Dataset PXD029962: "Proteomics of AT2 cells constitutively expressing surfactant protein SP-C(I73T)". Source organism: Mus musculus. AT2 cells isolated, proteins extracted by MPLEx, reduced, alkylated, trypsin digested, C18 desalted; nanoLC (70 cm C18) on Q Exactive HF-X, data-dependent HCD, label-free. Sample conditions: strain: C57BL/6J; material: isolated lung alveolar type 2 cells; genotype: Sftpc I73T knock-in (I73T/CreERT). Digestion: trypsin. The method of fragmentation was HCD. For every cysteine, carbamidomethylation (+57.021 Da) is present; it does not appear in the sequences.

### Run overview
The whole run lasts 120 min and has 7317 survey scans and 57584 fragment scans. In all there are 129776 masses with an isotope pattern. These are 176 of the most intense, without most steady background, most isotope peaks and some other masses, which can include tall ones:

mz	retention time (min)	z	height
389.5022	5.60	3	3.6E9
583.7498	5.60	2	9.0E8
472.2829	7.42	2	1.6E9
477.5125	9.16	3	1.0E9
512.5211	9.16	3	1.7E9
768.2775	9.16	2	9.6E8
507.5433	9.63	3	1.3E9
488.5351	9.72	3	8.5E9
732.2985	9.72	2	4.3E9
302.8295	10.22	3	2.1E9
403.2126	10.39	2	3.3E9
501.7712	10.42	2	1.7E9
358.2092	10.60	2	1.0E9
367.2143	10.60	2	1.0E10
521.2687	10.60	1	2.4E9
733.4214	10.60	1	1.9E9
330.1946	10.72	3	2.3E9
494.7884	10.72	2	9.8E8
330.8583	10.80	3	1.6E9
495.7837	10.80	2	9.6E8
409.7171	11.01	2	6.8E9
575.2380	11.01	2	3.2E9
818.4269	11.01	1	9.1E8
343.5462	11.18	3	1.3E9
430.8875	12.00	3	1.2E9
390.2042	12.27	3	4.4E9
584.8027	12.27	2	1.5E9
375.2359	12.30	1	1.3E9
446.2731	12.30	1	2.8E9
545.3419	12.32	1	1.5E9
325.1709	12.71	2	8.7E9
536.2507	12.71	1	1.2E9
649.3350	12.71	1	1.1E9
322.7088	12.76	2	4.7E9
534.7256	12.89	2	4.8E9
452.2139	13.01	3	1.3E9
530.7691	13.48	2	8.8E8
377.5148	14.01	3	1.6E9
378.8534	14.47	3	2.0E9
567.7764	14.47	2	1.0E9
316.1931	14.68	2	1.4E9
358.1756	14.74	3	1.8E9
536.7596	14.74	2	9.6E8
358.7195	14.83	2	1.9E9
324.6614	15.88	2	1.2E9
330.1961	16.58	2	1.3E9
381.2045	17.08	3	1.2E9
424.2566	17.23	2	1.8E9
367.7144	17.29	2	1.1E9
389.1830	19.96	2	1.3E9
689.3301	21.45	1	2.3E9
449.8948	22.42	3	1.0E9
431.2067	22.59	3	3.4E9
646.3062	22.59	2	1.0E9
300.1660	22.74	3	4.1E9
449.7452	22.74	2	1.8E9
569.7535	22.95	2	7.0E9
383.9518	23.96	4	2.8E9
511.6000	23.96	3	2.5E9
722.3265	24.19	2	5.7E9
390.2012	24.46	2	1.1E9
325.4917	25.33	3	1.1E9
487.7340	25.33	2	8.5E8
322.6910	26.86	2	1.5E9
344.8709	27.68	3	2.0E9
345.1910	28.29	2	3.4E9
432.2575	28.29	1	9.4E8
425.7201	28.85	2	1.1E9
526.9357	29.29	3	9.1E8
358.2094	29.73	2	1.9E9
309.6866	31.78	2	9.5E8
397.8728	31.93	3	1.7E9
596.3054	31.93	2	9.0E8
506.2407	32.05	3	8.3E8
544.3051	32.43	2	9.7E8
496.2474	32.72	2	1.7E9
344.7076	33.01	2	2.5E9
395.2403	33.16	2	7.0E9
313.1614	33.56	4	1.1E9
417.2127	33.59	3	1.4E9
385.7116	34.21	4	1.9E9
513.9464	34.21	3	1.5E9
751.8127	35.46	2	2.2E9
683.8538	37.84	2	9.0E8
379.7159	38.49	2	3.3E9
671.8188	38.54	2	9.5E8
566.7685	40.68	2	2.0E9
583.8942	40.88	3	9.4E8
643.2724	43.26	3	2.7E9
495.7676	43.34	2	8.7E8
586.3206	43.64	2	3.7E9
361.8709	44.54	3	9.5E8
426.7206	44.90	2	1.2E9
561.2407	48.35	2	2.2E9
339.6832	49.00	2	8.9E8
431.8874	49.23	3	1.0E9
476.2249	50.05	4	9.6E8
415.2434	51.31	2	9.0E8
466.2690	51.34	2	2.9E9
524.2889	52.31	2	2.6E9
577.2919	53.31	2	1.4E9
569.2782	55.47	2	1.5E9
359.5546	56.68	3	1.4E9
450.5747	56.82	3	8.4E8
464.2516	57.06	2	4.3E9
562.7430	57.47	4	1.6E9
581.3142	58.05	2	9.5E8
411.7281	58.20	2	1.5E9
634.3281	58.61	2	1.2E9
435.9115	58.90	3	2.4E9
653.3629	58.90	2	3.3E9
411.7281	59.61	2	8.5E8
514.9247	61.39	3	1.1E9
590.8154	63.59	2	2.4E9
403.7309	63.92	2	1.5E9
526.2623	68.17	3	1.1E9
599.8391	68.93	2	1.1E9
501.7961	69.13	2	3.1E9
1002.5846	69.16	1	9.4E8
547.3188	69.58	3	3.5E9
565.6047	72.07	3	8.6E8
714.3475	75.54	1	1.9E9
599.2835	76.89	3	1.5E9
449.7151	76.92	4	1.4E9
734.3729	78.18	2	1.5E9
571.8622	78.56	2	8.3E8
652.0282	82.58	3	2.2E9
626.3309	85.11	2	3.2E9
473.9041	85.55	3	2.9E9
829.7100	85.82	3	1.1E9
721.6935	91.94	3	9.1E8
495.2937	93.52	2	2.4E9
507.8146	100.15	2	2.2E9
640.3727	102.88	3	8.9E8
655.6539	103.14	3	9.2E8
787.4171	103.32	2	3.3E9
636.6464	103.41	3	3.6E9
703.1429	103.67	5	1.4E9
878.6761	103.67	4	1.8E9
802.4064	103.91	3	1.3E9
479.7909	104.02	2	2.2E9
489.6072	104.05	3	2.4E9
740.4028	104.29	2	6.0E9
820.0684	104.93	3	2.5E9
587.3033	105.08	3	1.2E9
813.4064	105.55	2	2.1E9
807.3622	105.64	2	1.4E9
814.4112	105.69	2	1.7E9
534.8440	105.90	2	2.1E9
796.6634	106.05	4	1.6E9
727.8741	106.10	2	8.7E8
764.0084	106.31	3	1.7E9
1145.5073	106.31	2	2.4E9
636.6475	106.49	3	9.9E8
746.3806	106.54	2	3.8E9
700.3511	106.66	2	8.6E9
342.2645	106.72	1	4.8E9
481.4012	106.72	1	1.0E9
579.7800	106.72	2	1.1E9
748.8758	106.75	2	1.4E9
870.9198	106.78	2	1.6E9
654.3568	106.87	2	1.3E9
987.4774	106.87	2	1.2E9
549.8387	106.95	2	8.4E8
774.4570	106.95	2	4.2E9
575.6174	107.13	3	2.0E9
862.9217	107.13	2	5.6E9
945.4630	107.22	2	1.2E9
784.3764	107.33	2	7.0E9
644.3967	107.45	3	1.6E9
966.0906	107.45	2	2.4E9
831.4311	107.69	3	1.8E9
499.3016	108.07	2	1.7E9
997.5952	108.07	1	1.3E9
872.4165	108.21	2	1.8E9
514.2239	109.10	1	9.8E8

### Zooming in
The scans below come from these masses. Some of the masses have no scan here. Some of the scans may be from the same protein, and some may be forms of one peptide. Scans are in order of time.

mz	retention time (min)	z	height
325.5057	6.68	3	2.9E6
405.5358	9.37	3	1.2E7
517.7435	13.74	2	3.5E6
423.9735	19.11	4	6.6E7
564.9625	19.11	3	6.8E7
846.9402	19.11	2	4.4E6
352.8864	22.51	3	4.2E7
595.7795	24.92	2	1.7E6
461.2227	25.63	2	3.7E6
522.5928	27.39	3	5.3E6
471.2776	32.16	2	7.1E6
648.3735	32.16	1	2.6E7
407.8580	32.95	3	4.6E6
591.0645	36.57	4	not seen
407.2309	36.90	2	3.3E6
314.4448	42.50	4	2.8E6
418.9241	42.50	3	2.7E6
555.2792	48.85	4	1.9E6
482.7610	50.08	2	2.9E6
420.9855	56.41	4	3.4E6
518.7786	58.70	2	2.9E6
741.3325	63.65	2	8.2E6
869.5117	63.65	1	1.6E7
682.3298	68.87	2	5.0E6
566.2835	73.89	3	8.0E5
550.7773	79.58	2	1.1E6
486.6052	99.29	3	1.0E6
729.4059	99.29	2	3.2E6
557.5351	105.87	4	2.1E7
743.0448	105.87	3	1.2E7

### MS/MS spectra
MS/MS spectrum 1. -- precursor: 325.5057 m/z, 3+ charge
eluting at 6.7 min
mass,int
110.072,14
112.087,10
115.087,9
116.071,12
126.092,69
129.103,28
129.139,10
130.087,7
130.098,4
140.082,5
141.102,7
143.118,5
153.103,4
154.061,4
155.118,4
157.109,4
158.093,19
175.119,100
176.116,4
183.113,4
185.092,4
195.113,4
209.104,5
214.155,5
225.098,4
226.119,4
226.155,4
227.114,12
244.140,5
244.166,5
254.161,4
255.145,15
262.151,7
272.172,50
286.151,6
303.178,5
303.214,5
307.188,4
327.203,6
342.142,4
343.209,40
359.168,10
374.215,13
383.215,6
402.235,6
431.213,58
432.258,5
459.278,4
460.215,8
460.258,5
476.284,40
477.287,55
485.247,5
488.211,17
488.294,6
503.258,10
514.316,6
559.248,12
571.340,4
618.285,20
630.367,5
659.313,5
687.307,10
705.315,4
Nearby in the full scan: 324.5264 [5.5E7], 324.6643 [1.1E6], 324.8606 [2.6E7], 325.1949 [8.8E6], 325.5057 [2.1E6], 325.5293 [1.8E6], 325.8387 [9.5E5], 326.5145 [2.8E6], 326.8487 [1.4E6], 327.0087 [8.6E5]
Fragment assignments: [(175.119, "y1"), (303.178, "y2"), (374.215, "y3"), (503.258, "y4"), (618.285, "y5"), (431.213, "y7^2"), (157.109, "y1-18"), (158.093, "y1-17"), (286.151, "y2-17"), (485.247, "y4-18"), (183.113, "b2-18"), (359.168, "int SRD"), (488.211, "int SRDE"), (112.087, "Imm-R-17")]
Leading candidate: ISRDEAQR [confident, 99%]

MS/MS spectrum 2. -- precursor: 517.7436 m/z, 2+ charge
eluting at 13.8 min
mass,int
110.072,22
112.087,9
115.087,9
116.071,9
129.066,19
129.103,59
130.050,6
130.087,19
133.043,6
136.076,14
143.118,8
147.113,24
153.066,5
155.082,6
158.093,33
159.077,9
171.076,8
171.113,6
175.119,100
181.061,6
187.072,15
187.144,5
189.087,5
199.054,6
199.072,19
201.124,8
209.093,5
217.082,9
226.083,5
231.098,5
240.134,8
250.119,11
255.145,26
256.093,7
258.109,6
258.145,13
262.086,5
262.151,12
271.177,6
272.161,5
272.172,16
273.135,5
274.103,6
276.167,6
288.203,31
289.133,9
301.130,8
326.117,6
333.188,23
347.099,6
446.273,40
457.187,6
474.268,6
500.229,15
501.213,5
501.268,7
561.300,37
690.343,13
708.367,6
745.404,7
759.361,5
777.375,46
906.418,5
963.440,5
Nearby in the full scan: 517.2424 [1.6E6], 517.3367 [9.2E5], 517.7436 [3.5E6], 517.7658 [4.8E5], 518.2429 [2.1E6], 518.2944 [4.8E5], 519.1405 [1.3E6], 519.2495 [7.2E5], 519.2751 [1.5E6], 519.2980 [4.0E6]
Fragment assignments: [(175.119, "y1"), (262.151, "y2"), (333.188, "y3"), (446.273, "y4"), (561.300, "y5"), (690.343, "y6"), (777.375, "y7"), (906.418, "y8"), (963.440, "y9"), (129.066, "b2"), (258.109, "b3"), (158.093, "y1-17"), (759.361, "y7-18"), (256.093, "int GES-18"), (272.161, "int LAS"), (274.103, "int GES"), (112.087, "Imm-R-17")]
Leading candidate: AGESEDLASR [confident, 99%]

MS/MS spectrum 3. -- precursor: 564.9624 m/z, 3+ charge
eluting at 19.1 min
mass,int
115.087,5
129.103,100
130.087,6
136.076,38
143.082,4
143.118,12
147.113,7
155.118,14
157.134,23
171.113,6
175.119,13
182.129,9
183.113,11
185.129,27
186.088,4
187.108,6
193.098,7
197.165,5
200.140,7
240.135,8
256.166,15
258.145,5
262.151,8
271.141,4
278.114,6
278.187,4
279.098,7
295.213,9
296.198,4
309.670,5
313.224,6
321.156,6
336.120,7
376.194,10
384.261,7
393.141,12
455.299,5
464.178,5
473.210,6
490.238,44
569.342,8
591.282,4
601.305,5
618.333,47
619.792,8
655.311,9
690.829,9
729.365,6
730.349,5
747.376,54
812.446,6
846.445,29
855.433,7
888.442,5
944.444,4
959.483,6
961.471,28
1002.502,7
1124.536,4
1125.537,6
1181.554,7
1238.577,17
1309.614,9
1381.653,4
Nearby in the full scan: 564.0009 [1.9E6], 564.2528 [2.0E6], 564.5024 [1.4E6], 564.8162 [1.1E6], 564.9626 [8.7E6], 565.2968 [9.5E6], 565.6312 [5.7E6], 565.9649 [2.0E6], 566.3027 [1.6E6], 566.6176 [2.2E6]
Fragment assignments: [(175.119, "y1"), (262.151, "y2"), (376.194, "y3"), (490.238, "y4"), (618.333, "y5"), (309.670, "y5^2"), (747.376, "y6"), (846.445, "y7"), (961.471, "y8"), (1124.536, "y9"), (1181.554, "y10"), (591.282, "y10^2"), (1238.577, "y11"), (619.792, "y11^2"), (1309.614, "y12"), (655.311, "y12^2"), (690.829, "y13^2"), (200.140, "b2"), (313.224, "b3"), (384.261, "b4"), (455.299, "b5"), (569.342, "b7"), (473.210, "y4-17"), (601.305, "y5-17"), (729.365, "y6-18"), (730.349, "y6-17"), (944.444, "y8-17"), (182.129, "b2-18"), (183.113, "b2-17"), (295.213, "b3-18"), (296.198, "b3-17"), (115.087, "int AA-28"), (143.082, "int AA"), (157.134, "int AL-28"), (185.129, "int AL"), (186.088, "int AGG"), (240.135, "int EK-18"), (256.166, "int ALA"), (258.145, "int EK"), (278.114, "int GGY"), (279.098, "int YD"), (336.120, "int GYD"), (393.141, "int GGYD"), (136.076, "Imm-Y"), (1125.537, "y9 isotope")]
Leading candidate: KALAAGGYDVEKNNSR [confident, 99%]

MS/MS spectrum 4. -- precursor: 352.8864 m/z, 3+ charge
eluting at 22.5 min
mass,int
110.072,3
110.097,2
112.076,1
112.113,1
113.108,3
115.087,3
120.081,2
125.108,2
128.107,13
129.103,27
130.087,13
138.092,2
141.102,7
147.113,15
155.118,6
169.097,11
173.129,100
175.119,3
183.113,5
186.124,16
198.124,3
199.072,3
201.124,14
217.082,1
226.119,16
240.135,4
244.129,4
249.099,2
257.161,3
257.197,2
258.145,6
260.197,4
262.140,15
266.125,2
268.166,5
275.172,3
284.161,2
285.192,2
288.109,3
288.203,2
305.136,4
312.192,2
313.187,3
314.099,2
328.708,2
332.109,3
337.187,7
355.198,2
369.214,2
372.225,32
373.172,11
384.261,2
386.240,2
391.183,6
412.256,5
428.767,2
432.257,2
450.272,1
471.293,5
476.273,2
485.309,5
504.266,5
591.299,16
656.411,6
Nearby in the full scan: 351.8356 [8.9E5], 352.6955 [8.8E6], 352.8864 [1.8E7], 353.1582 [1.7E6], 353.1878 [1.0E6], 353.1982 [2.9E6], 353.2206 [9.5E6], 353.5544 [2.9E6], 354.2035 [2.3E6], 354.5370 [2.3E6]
Fragment assignments: [(147.113, "y1"), (275.172, "y2"), (138.092, "y2^2"), (372.225, "y3"), (485.309, "y4"), (656.411, "y5"), (328.708, "y5^2"), (428.767, "y7^2"), (201.124, "b2"), (129.103, "y1-18"), (130.087, "y1-17"), (257.161, "y2-18"), (258.145, "y2-17"), (355.198, "y3-17"), (183.113, "b2-18"), (284.161, "b3-18"), (173.129, "a2"), (198.124, "int PQ-28"), (226.119, "int PQ"), (257.197, "int K[+43.0058]I-28"), (285.192, "int K[+43.0058]I"), (384.261, "int VK[+43.0058]I"), (471.293, "int VTVK[+43.0058]")]
Leading candidate: TVTVK[+43.0058]IPQK [probable, 90%]

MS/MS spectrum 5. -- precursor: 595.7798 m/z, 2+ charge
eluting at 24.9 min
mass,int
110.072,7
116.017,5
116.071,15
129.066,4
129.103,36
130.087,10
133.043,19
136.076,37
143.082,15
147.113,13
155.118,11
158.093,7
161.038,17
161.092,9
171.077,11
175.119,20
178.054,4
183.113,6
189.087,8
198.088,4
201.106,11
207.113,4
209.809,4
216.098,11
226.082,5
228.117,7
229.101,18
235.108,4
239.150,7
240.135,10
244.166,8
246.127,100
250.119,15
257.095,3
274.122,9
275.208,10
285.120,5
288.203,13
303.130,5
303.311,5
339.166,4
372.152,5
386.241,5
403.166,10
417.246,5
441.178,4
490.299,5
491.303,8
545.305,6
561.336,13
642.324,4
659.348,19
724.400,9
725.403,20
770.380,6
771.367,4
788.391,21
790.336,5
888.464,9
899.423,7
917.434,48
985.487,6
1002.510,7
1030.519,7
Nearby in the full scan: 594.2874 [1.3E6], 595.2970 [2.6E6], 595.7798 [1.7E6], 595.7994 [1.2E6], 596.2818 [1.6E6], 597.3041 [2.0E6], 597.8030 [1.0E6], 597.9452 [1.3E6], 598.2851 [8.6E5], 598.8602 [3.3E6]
Fragment assignments: [(175.119, "y1"), (288.203, "y2"), (417.246, "y3"), (545.305, "y4"), (659.348, "y5"), (788.391, "y6"), (917.434, "y7"), (1030.519, "y8"), (274.122, "b2"), (403.166, "b3"), (158.093, "y1-17"), (642.324, "y5-17"), (770.380, "y6-18"), (771.367, "y6-17"), (899.423, "y7-18"), (133.043, "a1"), (246.127, "a2"), (372.152, "int ENQ")]
Leading candidate: CLEENQELR [confident, 99%]

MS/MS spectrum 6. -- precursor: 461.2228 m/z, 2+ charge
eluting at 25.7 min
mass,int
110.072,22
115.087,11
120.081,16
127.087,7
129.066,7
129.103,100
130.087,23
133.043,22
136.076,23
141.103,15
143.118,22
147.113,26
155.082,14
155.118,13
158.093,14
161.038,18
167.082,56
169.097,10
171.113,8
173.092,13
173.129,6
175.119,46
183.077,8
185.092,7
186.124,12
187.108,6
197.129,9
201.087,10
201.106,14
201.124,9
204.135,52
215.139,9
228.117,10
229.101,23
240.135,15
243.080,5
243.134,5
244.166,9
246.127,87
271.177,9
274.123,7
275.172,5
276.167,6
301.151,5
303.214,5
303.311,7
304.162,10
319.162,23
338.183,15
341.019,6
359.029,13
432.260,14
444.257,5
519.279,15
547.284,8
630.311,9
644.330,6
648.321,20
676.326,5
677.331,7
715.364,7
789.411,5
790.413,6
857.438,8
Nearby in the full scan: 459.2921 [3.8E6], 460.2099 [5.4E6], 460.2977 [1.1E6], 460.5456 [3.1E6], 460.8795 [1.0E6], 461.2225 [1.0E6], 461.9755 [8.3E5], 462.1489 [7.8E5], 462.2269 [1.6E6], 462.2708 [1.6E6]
Fragment assignments: [(147.113, "y1"), (204.135, "y2"), (319.162, "y3"), (519.279, "y5"), (648.321, "y6"), (274.123, "b2"), (129.103, "y1-18"), (130.087, "y1-17"), (186.124, "y2-18"), (187.108, "y2-17"), (301.151, "y3-18"), (630.311, "y6-18"), (133.043, "a1"), (246.127, "a2")]
Leading candidate: CIESLDGK [confident, 99%]
Another precursor seems to contribute: EMEAELEDERK (3+), giving y2 303.214, y3 432.260, y4 547.284, y5 676.326, y6 789.411

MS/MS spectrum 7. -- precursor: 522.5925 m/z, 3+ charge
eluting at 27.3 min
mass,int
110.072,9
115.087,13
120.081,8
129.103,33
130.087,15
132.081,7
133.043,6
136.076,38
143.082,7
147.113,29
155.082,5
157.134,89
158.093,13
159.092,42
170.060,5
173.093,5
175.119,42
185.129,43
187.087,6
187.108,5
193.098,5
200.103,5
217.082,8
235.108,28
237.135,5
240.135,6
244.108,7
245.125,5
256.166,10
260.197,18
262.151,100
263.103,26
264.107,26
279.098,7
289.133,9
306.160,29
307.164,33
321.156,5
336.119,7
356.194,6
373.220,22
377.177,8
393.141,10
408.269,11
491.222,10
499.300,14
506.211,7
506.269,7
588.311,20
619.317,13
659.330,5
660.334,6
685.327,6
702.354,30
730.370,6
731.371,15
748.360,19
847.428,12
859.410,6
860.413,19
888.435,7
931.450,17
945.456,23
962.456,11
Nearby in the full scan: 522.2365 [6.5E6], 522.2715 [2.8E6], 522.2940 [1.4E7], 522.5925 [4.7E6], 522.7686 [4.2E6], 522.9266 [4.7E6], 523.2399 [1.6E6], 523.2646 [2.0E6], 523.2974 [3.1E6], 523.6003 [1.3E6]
Relative to scan 3, the neutral mass is about 127.11 Da lighter. The peaks in common include that scan's y1 and y2. Moved by the same mass: that scan's y5 to 491.222 (y4 here).
Fragment assignments: [(175.119, "y1"), (262.151, "y2"), (377.177, "y3"), (491.222, "y4"), (619.317, "y5"), (748.360, "y6"), (847.428, "y7"), (962.456, "y8"), (185.129, "b2"), (256.166, "b3"), (158.093, "y1-17"), (245.125, "y2-17"), (157.134, "a2"), (200.103, "int AAG"), (336.119, "int GYD"), (393.141, "int GGYD"), (136.076, "Imm-Y")]
Leading candidate: ALAAGGYDVEKNN[+0.9840]SR [confident, 98%]

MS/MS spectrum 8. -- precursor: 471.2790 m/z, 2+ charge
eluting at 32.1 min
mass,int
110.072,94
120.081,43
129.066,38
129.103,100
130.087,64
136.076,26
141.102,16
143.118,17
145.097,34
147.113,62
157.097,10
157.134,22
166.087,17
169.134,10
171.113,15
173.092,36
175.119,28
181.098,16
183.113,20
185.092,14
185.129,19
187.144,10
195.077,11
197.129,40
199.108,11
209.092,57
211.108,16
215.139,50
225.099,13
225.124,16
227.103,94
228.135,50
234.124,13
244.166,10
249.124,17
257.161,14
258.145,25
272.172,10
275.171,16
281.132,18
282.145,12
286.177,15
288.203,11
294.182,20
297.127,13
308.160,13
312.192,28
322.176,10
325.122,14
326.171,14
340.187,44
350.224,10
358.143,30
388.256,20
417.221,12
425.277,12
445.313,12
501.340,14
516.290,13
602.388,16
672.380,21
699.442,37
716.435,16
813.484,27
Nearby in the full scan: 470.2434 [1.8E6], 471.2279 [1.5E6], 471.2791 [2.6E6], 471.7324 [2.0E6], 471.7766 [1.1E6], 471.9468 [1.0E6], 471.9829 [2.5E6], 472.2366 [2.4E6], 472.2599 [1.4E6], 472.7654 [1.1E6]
Fragment assignments: [(147.113, "y1"), (275.171, "y2"), (388.256, "y3"), (501.340, "y4"), (602.388, "y5"), (699.442, "y6"), (350.224, "y6^2"), (813.484, "y7"), (129.066, "b2"), (129.103, "y1-18"), (130.087, "y1-17"), (257.161, "y2-18"), (258.145, "y2-17"), (225.099, "b3-18"), (294.182, "int PTL-18"), (312.192, "int PTL"), (425.277, "int PTLL")]
Leading candidate: GANPTLLQK [probable, 90%]

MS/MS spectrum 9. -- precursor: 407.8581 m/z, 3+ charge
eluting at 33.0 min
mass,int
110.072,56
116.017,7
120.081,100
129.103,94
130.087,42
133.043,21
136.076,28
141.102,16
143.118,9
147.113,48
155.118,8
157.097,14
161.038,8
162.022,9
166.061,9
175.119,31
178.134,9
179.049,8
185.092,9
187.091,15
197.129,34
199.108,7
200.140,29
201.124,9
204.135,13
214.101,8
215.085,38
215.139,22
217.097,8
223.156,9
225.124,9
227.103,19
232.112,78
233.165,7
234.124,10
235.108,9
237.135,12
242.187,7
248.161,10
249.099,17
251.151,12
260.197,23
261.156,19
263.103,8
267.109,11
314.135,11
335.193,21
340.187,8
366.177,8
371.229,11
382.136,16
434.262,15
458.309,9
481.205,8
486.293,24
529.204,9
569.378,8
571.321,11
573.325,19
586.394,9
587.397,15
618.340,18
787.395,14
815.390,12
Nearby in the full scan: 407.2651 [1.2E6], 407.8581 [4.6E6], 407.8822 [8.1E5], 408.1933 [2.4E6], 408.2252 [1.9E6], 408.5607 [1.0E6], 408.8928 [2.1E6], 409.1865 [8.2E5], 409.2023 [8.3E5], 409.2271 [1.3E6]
Fragment assignments: [(147.113, "y1"), (248.161, "y2"), (335.193, "y3"), (434.262, "y4"), (571.321, "y5"), (815.390, "y7"), (129.103, "y1-18"), (130.087, "y1-17"), (133.043, "a1"), (232.112, "a2"), (366.177, "int EHV"), (382.136, "int DEH"), (481.205, "int DEHV"), (529.204, "int FDEH"), (110.072, "Imm-H"), (120.081, "Imm-F")]
Leading candidate: CVFDEHVSTK [confident, 99%]

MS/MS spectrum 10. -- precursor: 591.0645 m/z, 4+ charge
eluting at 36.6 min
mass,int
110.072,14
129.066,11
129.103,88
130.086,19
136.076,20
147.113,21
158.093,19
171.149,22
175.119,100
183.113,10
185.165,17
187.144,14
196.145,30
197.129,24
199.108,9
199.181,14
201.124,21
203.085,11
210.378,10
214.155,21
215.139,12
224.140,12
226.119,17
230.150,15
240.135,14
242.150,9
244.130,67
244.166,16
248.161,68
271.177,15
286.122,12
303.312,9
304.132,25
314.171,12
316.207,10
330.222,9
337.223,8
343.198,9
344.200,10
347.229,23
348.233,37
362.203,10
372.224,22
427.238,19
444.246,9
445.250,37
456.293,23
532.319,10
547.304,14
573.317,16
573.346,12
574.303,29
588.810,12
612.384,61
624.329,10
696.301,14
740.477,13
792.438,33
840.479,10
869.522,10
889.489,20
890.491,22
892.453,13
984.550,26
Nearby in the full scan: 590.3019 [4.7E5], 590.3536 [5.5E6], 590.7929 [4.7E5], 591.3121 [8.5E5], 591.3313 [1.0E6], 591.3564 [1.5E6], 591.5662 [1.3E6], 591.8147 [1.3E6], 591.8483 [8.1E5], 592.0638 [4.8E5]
Fragment assignments: nothing assigned
Leading candidate: unknown

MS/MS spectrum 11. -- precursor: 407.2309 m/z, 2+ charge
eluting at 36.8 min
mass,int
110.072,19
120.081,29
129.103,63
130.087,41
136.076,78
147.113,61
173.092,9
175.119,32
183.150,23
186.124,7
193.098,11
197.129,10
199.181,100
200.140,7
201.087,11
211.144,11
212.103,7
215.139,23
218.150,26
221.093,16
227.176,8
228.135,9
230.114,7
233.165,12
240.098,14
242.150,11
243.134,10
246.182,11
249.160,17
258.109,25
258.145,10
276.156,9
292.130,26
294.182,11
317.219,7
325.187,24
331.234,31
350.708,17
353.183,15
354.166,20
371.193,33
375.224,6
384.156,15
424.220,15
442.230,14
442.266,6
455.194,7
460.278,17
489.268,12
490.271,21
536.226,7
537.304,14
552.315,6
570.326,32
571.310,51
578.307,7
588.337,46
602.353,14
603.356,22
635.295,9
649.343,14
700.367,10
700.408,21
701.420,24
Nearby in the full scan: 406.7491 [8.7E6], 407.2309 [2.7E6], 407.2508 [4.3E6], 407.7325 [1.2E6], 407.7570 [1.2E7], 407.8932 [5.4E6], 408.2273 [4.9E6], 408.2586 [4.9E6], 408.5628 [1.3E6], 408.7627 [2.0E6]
Fragment assignments: [(147.113, "y1"), (276.156, "y2"), (489.268, "y4"), (228.135, "b2"), (325.187, "b3"), (129.103, "y1-18"), (130.087, "y1-17"), (258.145, "y2-18"), (200.140, "a2")]
Leading candidate: NIPVNEK [probable, 90%]

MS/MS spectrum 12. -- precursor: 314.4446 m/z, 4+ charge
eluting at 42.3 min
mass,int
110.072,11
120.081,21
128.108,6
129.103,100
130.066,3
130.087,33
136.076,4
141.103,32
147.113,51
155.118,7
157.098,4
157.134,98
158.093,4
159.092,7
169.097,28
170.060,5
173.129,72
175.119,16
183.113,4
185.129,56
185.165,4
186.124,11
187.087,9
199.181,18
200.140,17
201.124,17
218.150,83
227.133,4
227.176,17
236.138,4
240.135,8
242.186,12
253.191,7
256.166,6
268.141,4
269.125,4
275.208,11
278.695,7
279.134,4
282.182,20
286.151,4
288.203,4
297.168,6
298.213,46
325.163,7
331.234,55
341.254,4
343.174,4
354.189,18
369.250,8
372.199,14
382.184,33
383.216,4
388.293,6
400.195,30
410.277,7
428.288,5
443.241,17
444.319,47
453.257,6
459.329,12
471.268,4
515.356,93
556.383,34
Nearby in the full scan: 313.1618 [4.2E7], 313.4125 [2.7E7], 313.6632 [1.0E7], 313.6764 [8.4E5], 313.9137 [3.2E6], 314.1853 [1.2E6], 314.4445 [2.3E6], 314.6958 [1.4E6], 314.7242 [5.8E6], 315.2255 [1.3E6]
Fragment assignments: [(147.113, "y1"), (275.208, "y2"), (388.293, "y3"), (459.329, "y4"), (556.383, "y5"), (278.695, "y5^2"), (428.288, "y8^2"), (282.182, "y11^4"), (286.151, "b2"), (343.174, "b3"), (400.195, "b4"), (129.103, "y1-18"), (130.087, "y1-17"), (268.141, "b2-18"), (269.125, "b2-17"), (325.163, "b3-18"), (382.184, "b4-18"), (372.199, "a4")]
Leading candidate: ERGGVSLPALKK [confident, 99%]

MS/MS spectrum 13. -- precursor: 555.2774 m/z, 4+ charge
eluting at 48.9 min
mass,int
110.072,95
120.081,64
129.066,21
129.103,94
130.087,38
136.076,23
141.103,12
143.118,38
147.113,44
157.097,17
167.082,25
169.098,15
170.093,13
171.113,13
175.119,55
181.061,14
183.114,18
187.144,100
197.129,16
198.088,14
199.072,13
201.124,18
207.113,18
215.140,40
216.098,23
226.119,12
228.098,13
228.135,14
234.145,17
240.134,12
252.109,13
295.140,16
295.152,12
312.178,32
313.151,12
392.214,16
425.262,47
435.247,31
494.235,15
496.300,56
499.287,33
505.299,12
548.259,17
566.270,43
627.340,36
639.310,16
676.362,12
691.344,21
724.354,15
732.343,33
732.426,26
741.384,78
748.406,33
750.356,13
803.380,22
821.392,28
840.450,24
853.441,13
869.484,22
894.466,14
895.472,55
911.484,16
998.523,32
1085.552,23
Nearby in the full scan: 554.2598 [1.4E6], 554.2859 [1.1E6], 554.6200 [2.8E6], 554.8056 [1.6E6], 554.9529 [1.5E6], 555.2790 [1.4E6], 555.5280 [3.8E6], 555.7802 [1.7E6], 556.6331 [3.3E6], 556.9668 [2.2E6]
Fragment assignments: [(175.119, "y1"), (312.178, "y2"), (425.262, "y3"), (496.300, "y4"), (627.340, "y5"), (741.384, "y6"), (840.450, "y7"), (911.484, "y8"), (998.523, "y9"), (1085.552, "y10"), (171.113, "b2"), (566.270, "b6"), (750.356, "b8"), (821.392, "b9"), (295.152, "y2-17"), (724.354, "y6-17"), (894.466, "y8-17"), (548.259, "b6-18"), (732.343, "b8-18"), (803.380, "b9-18"), (494.235, "b11-18^2"), (143.118, "a2"), (141.103, "int AP-28"), (169.098, "int AP"), (198.088, "int SQ-18"), (216.098, "int SQ"), (252.109, "int NH"), (295.140, "int PSQ-18"), (313.151, "int PSQ"), (110.072, "Imm-H")]
Leading candidate: LGNHGSPSAPSQSSAVNMALHR [confident, 99%]

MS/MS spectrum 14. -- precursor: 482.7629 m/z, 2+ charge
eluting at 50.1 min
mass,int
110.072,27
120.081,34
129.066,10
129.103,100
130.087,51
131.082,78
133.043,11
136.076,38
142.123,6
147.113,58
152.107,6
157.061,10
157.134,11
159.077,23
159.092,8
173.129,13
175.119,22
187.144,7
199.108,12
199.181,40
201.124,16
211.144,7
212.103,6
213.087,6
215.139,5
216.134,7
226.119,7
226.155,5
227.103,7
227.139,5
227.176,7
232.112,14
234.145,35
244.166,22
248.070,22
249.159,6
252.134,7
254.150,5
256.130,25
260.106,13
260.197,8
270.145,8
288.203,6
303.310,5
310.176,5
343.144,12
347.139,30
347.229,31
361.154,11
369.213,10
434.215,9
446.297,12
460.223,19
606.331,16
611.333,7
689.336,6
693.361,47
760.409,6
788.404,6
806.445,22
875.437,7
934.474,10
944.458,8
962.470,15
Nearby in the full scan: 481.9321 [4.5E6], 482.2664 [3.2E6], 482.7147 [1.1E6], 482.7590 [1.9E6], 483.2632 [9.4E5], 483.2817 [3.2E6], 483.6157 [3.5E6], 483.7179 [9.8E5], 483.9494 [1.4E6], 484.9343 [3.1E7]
Fragment assignments: [(147.113, "y1"), (234.145, "y2"), (347.229, "y3"), (446.297, "y4"), (606.331, "y5"), (693.361, "y6"), (806.445, "y7"), (159.077, "b2"), (129.103, "y1-18"), (130.087, "y1-17"), (216.134, "y2-18"), (215.139, "y4-17^2"), (254.150, "b3-18"), (131.082, "a2"), (244.166, "a3"), (343.144, "int LSC-18"), (347.139, "int SCV"), (361.154, "int LSC"), (460.223, "int LSCV"), (133.043, "Imm-C(cam)")]
Leading candidate: SALSCVISK [confident, 99%]

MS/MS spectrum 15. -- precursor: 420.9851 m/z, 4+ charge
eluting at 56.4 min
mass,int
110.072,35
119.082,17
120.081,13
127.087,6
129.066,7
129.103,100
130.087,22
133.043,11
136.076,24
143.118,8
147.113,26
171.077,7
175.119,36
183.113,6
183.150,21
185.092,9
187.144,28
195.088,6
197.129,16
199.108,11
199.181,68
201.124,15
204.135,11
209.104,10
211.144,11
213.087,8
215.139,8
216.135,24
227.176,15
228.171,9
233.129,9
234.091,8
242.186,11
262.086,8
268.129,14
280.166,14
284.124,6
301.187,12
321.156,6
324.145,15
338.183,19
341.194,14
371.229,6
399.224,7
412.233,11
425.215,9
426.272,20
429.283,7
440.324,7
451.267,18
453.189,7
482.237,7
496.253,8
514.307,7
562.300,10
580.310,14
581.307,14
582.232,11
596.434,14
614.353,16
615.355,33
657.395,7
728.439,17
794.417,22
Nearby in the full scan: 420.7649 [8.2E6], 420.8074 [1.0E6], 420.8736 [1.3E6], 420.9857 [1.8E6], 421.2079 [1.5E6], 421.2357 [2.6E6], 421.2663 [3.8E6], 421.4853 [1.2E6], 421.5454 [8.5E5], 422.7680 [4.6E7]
Fragment assignments: [(147.113, "y1"), (204.135, "y2"), (341.194, "y3"), (412.233, "y4"), (233.129, "y7^3"), (794.417, "y8"), (262.086, "b2"), (129.103, "y1-18"), (130.087, "y1-17"), (234.091, "a2"), (110.072, "Imm-H"), (133.043, "Imm-C(cam)")]
Leading candidate: TCTLGIIKPDAVAHGK [probable, 90%]
Another precursor seems to contribute: WHEEVEIYR (3+), giving y1 175.119, b2 324.145, y2 338.183, y3 451.267, b3 453.189, y4 580.310, b4 582.232

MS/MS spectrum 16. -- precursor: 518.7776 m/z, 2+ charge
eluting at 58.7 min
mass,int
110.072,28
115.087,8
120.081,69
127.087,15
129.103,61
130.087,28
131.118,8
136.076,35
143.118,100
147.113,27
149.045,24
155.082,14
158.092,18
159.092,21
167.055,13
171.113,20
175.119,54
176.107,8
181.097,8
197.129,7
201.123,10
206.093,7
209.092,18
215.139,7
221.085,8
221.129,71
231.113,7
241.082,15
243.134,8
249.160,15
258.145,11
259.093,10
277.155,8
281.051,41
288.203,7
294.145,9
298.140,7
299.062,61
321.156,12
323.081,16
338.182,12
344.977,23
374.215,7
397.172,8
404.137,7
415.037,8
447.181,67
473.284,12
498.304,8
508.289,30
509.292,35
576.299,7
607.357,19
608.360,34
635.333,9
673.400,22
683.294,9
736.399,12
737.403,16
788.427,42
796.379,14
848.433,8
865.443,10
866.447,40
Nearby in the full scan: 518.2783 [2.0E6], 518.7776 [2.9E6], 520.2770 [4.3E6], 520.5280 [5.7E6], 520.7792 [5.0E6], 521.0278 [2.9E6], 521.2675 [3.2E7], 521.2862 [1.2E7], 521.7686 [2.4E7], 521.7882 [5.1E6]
Fragment assignments: [(175.119, "y1"), (374.215, "y3"), (473.284, "y4"), (673.400, "y6"), (788.427, "y7"), (158.092, "y1-17"), (231.113, "b2-18"), (221.129, "a2"), (120.081, "Imm-F")]
Leading candidate: TFDSLVQAR [confident, 99%]

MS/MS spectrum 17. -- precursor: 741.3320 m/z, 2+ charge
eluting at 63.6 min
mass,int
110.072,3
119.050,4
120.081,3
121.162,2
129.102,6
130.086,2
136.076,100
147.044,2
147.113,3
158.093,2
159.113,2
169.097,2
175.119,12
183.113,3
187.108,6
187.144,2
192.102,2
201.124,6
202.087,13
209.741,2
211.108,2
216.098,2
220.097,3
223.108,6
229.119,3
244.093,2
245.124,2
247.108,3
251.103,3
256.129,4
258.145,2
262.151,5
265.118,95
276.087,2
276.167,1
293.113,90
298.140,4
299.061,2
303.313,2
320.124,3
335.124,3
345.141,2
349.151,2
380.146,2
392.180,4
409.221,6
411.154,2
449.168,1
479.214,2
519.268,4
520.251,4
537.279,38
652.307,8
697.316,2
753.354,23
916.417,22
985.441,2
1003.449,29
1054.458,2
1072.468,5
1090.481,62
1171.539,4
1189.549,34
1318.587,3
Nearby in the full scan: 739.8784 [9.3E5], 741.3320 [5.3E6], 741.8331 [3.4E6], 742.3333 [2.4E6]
Fragment assignments: [(175.119, "y1"), (262.151, "y2"), (409.221, "y3"), (537.279, "y4"), (652.307, "y5"), (753.354, "y6"), (916.417, "y7"), (1003.449, "y8"), (1090.481, "y9"), (1189.549, "y10"), (1318.587, "y11"), (293.113, "b2"), (392.180, "b3"), (479.214, "b4"), (158.093, "y1-17"), (245.124, "y2-17"), (519.268, "y4-18"), (520.251, "y4-17"), (985.441, "y8-18"), (1072.468, "y9-18"), (1171.539, "y10-18"), (265.118, "a2"), (159.113, "int VS-28"), (169.097, "int VS-18"), (187.108, "int VS"), (201.124, "int EV-28"), (211.108, "int EV-18"), (216.098, "int DQ-28"), (223.108, "int SY-28"), (229.119, "int EV"), (244.093, "int DQ"), (251.103, "int SY"), (345.141, "int TDQ"), (380.146, "int YTD"), (120.081, "Imm-F"), (136.076, "Imm-Y")]
Leading candidate: YEVSSYTDQFSR [confident, 99%]

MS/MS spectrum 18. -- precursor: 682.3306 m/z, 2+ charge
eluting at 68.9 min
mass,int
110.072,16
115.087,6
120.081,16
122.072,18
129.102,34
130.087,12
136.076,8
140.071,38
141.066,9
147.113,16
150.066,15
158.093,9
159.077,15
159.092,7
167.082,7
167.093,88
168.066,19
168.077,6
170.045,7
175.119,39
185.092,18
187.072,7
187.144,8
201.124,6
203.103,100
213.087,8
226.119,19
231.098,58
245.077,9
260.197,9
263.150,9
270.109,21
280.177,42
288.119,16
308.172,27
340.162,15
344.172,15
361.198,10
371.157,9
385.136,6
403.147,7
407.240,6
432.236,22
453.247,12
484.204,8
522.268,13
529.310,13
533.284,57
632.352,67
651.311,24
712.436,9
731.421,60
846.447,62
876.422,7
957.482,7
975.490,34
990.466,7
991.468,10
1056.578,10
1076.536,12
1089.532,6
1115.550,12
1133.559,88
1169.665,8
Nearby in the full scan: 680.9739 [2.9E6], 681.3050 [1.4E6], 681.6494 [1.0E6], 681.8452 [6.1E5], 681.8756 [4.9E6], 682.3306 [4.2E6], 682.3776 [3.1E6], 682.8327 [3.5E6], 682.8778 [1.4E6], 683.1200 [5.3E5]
Fragment assignments: [(175.119, "y1"), (361.198, "y2"), (432.236, "y3"), (533.284, "y4"), (632.352, "y5"), (731.421, "y6"), (846.447, "y7"), (975.490, "y8"), (1076.536, "y9"), (1133.559, "y10"), (231.098, "b2"), (288.119, "b3"), (158.093, "y1-17"), (344.172, "y2-17"), (957.482, "y8-18"), (1115.550, "y10-18"), (213.087, "b2-18"), (270.109, "b3-18"), (371.157, "b4-18"), (203.103, "a2"), (141.066, "int GT-18"), (159.077, "int GT"), (187.072, "int EG"), (201.124, "int VT"), (245.077, "int ED"), (403.147, "int GTED"), (159.092, "Imm-W")]
Leading candidate: TEGTEDVVTAWR [confident, 99%]

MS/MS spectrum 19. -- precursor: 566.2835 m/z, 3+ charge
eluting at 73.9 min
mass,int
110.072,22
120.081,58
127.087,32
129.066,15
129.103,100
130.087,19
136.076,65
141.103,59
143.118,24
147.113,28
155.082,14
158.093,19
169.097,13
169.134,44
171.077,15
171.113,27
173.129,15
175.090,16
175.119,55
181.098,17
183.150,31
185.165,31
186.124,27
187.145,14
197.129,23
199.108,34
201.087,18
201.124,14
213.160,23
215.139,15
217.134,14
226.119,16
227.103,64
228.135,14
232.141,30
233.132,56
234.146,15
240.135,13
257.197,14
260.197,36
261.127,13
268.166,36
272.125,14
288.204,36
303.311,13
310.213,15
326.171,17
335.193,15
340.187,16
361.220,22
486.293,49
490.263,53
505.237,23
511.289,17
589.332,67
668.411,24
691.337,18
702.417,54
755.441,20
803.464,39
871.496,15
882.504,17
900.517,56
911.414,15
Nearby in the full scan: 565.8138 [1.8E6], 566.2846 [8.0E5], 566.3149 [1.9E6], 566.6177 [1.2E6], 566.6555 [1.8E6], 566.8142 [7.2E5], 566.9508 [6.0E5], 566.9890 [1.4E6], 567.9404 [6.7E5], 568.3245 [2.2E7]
Fragment assignments: [(147.113, "y1"), (234.146, "y2"), (335.193, "y3"), (911.414, "y8"), (129.103, "y1-18"), (130.087, "y1-17"), (175.090, "a2")]
Leading candidate: AMGSQVLVDCSTLTSK [probable, 90%]

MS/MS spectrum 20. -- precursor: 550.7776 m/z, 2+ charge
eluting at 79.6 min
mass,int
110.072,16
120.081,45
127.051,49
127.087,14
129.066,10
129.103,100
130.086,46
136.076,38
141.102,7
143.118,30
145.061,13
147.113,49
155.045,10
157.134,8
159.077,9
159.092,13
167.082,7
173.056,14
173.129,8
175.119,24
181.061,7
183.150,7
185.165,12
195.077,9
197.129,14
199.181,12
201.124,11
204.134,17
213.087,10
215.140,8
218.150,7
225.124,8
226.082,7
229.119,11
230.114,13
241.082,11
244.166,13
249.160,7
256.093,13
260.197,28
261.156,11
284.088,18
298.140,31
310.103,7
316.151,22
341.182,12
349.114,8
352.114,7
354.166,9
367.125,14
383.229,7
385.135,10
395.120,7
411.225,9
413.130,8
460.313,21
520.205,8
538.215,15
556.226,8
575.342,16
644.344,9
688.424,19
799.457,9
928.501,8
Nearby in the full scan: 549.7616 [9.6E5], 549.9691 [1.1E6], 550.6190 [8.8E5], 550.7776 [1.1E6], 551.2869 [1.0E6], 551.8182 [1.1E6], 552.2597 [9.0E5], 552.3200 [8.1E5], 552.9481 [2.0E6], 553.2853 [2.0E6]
Fragment assignments: [(147.113, "y1"), (260.197, "y2"), (460.313, "y4"), (575.342, "y5"), (688.424, "y6"), (928.501, "y8"), (173.056, "b2"), (284.088, "b3"), (413.130, "b4"), (129.103, "y1-18"), (130.086, "y1-17"), (799.457, "y7-18"), (155.045, "b2-18"), (395.120, "b4-18"), (145.061, "a2"), (256.093, "a3"), (385.135, "a4"), (298.140, "int LDS-18"), (316.151, "int LDS"), (354.166, "int E[-18.0106]EL")]
Leading candidate: GDE[-18.0106]ELDSLIK [possible, 60%] / GDEE[-18.0106]LDSLIK [unlikely, 15%] / GD[-18.0106]EELDSLIK [unlikely, 15%]

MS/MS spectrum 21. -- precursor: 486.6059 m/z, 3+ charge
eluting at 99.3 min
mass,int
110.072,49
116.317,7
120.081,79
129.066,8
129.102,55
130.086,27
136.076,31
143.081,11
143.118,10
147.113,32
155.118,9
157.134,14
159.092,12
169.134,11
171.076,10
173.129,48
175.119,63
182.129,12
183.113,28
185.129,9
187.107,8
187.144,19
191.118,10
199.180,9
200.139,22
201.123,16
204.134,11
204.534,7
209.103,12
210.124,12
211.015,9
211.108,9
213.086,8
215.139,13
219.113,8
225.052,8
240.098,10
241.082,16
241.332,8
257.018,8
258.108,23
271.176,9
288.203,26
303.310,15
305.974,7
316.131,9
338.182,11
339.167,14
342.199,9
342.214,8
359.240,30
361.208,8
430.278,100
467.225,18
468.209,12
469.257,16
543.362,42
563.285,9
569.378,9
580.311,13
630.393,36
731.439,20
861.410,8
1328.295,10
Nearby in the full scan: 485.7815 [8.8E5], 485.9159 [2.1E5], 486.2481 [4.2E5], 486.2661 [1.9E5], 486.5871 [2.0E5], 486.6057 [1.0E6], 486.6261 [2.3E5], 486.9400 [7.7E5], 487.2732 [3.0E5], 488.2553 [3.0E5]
Fragment assignments: [(175.119, "y1"), (288.203, "y2"), (359.240, "y3"), (430.278, "y4"), (543.362, "y5"), (630.393, "y6"), (731.439, "y7"), (271.176, "y2-17"), (342.214, "y3-17"), (210.124, "b2-18"), (211.108, "b2-17"), (338.182, "b3-18"), (339.167, "b3-17"), (467.225, "b4-18"), (468.209, "b4-17"), (580.311, "b5-18"), (200.139, "a2")]
Leading candidate: QVQELETSLAALR [confident, 99%]

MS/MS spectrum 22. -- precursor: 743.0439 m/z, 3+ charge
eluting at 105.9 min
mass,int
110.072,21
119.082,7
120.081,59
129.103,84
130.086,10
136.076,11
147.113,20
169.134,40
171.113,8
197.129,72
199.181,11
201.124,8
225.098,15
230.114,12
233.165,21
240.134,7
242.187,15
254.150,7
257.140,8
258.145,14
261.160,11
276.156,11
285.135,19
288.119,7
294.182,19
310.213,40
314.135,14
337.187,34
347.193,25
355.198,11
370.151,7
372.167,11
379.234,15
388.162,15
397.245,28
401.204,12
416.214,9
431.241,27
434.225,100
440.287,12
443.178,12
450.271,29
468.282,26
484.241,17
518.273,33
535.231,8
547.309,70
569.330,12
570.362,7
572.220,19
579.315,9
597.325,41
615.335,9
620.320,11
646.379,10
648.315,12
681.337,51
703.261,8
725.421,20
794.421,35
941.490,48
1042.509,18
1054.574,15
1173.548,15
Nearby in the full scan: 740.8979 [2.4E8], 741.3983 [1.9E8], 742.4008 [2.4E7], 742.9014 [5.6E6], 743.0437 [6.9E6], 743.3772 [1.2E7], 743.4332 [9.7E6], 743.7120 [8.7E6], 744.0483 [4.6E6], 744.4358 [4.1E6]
Fragment assignments: [(147.113, "y1"), (294.182, "y2"), (431.241, "y3"), (518.273, "y4"), (681.337, "y5"), (794.421, "y6"), (941.490, "y7"), (1054.574, "y8"), (242.187, "b2"), (1042.509, "b9"), (1173.548, "b10"), (129.103, "y1-18"), (130.086, "y1-17"), (314.135, "int PTD"), (370.151, "int YSH-18"), (372.167, "int SHF"), (388.162, "int YSH"), (443.178, "int PTDE"), (535.231, "int YSHF"), (572.220, "int PTDEE"), (703.261, "int PTDEEM"), (110.072, "Imm-H"), (120.081, "Imm-F"), (136.076, "Imm-Y")]
Leading candidate: LKTQPTDEEMLFIYSHFK [confident, 99%]

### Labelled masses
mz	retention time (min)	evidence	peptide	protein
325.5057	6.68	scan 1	ISRDEAQR	Grb14
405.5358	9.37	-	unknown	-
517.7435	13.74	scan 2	AGESEDLASR	Golga2
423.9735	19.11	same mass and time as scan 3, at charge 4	KALAAGGYDVEKNNSR	H1-5
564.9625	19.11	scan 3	KALAAGGYDVEKNNSR	H1-5
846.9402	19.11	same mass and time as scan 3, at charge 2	KALAAGGYDVEKNNSR	H1-5
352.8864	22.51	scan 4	TVTVK[+43.0058]IPQK	Aldh1a2
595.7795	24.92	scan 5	CLEENQELR	Ikbkg
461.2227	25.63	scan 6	CIESLDGK	Dnaaf5
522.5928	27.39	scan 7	ALAAGGYDVEKNN[+0.9840]SR	H1-5
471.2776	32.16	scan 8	GANPTLLQK	Nme9
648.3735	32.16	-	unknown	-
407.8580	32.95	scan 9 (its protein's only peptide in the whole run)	CVFDEHVSTK	Upk3b (rests on one peptide)
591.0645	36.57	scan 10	unknown	-
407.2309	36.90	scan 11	NIPVNEK	Sap30l
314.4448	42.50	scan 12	ERGGVSLPALKK	H1-5
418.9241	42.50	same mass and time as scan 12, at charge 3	ERGGVSLPALKK	H1-5
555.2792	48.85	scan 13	LGNHGSPSAPSQSSAVNMALHR	Grb14
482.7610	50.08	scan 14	SALSCVISK	Baz1b
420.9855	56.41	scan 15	TCTLGIIKPDAVAHGK	Nme9
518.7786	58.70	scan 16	TFDSLVQAR	Cfap53
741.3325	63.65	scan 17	YEVSSYTDQFSR	Tjp1
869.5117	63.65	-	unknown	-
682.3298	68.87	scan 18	TEGTEDVVTAWR	Nme9
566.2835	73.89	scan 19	AMGSQVLVDCSTLTSK	Tacstd2
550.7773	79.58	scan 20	GDE[-18.0106]ELDSLIK (site uncertain)	H2az1 (or a close relative)
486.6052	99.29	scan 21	QVQELETSLAALR	Golga2
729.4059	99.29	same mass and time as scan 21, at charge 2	QVQELETSLAALR	Golga2
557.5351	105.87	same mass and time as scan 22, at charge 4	LKTQPTDEEMLFIYSHFK	Dbi
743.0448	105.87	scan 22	LKTQPTDEEMLFIYSHFK	Dbi

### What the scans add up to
- Scans 1 and 13: 2 peptides of Growth factor receptor-bound protein 14 (Grb14, Q9JLM9). These scans cover residues 412-433 and 442-449 of its 538 residues.
- Scans 2 and 21: 2 peptides of Golgin subfamily A member 2 (Golga2, Q921M4). These scans cover residues 248-257 and 431-443 of its 999 residues.
- Scans 3, 7 and 12: 3 peptides of Histone H1.5 (H1-5, P43276). These scans cover residues 53-79 of its 223 residues.
- Scans 8, 15 and 18: 3 peptides of Thioredoxin domain-containing protein 6 (Nme9, A0A1L1SUL6). These scans cover residues 99-107, 159-174 and 235-246 of its 329 residues.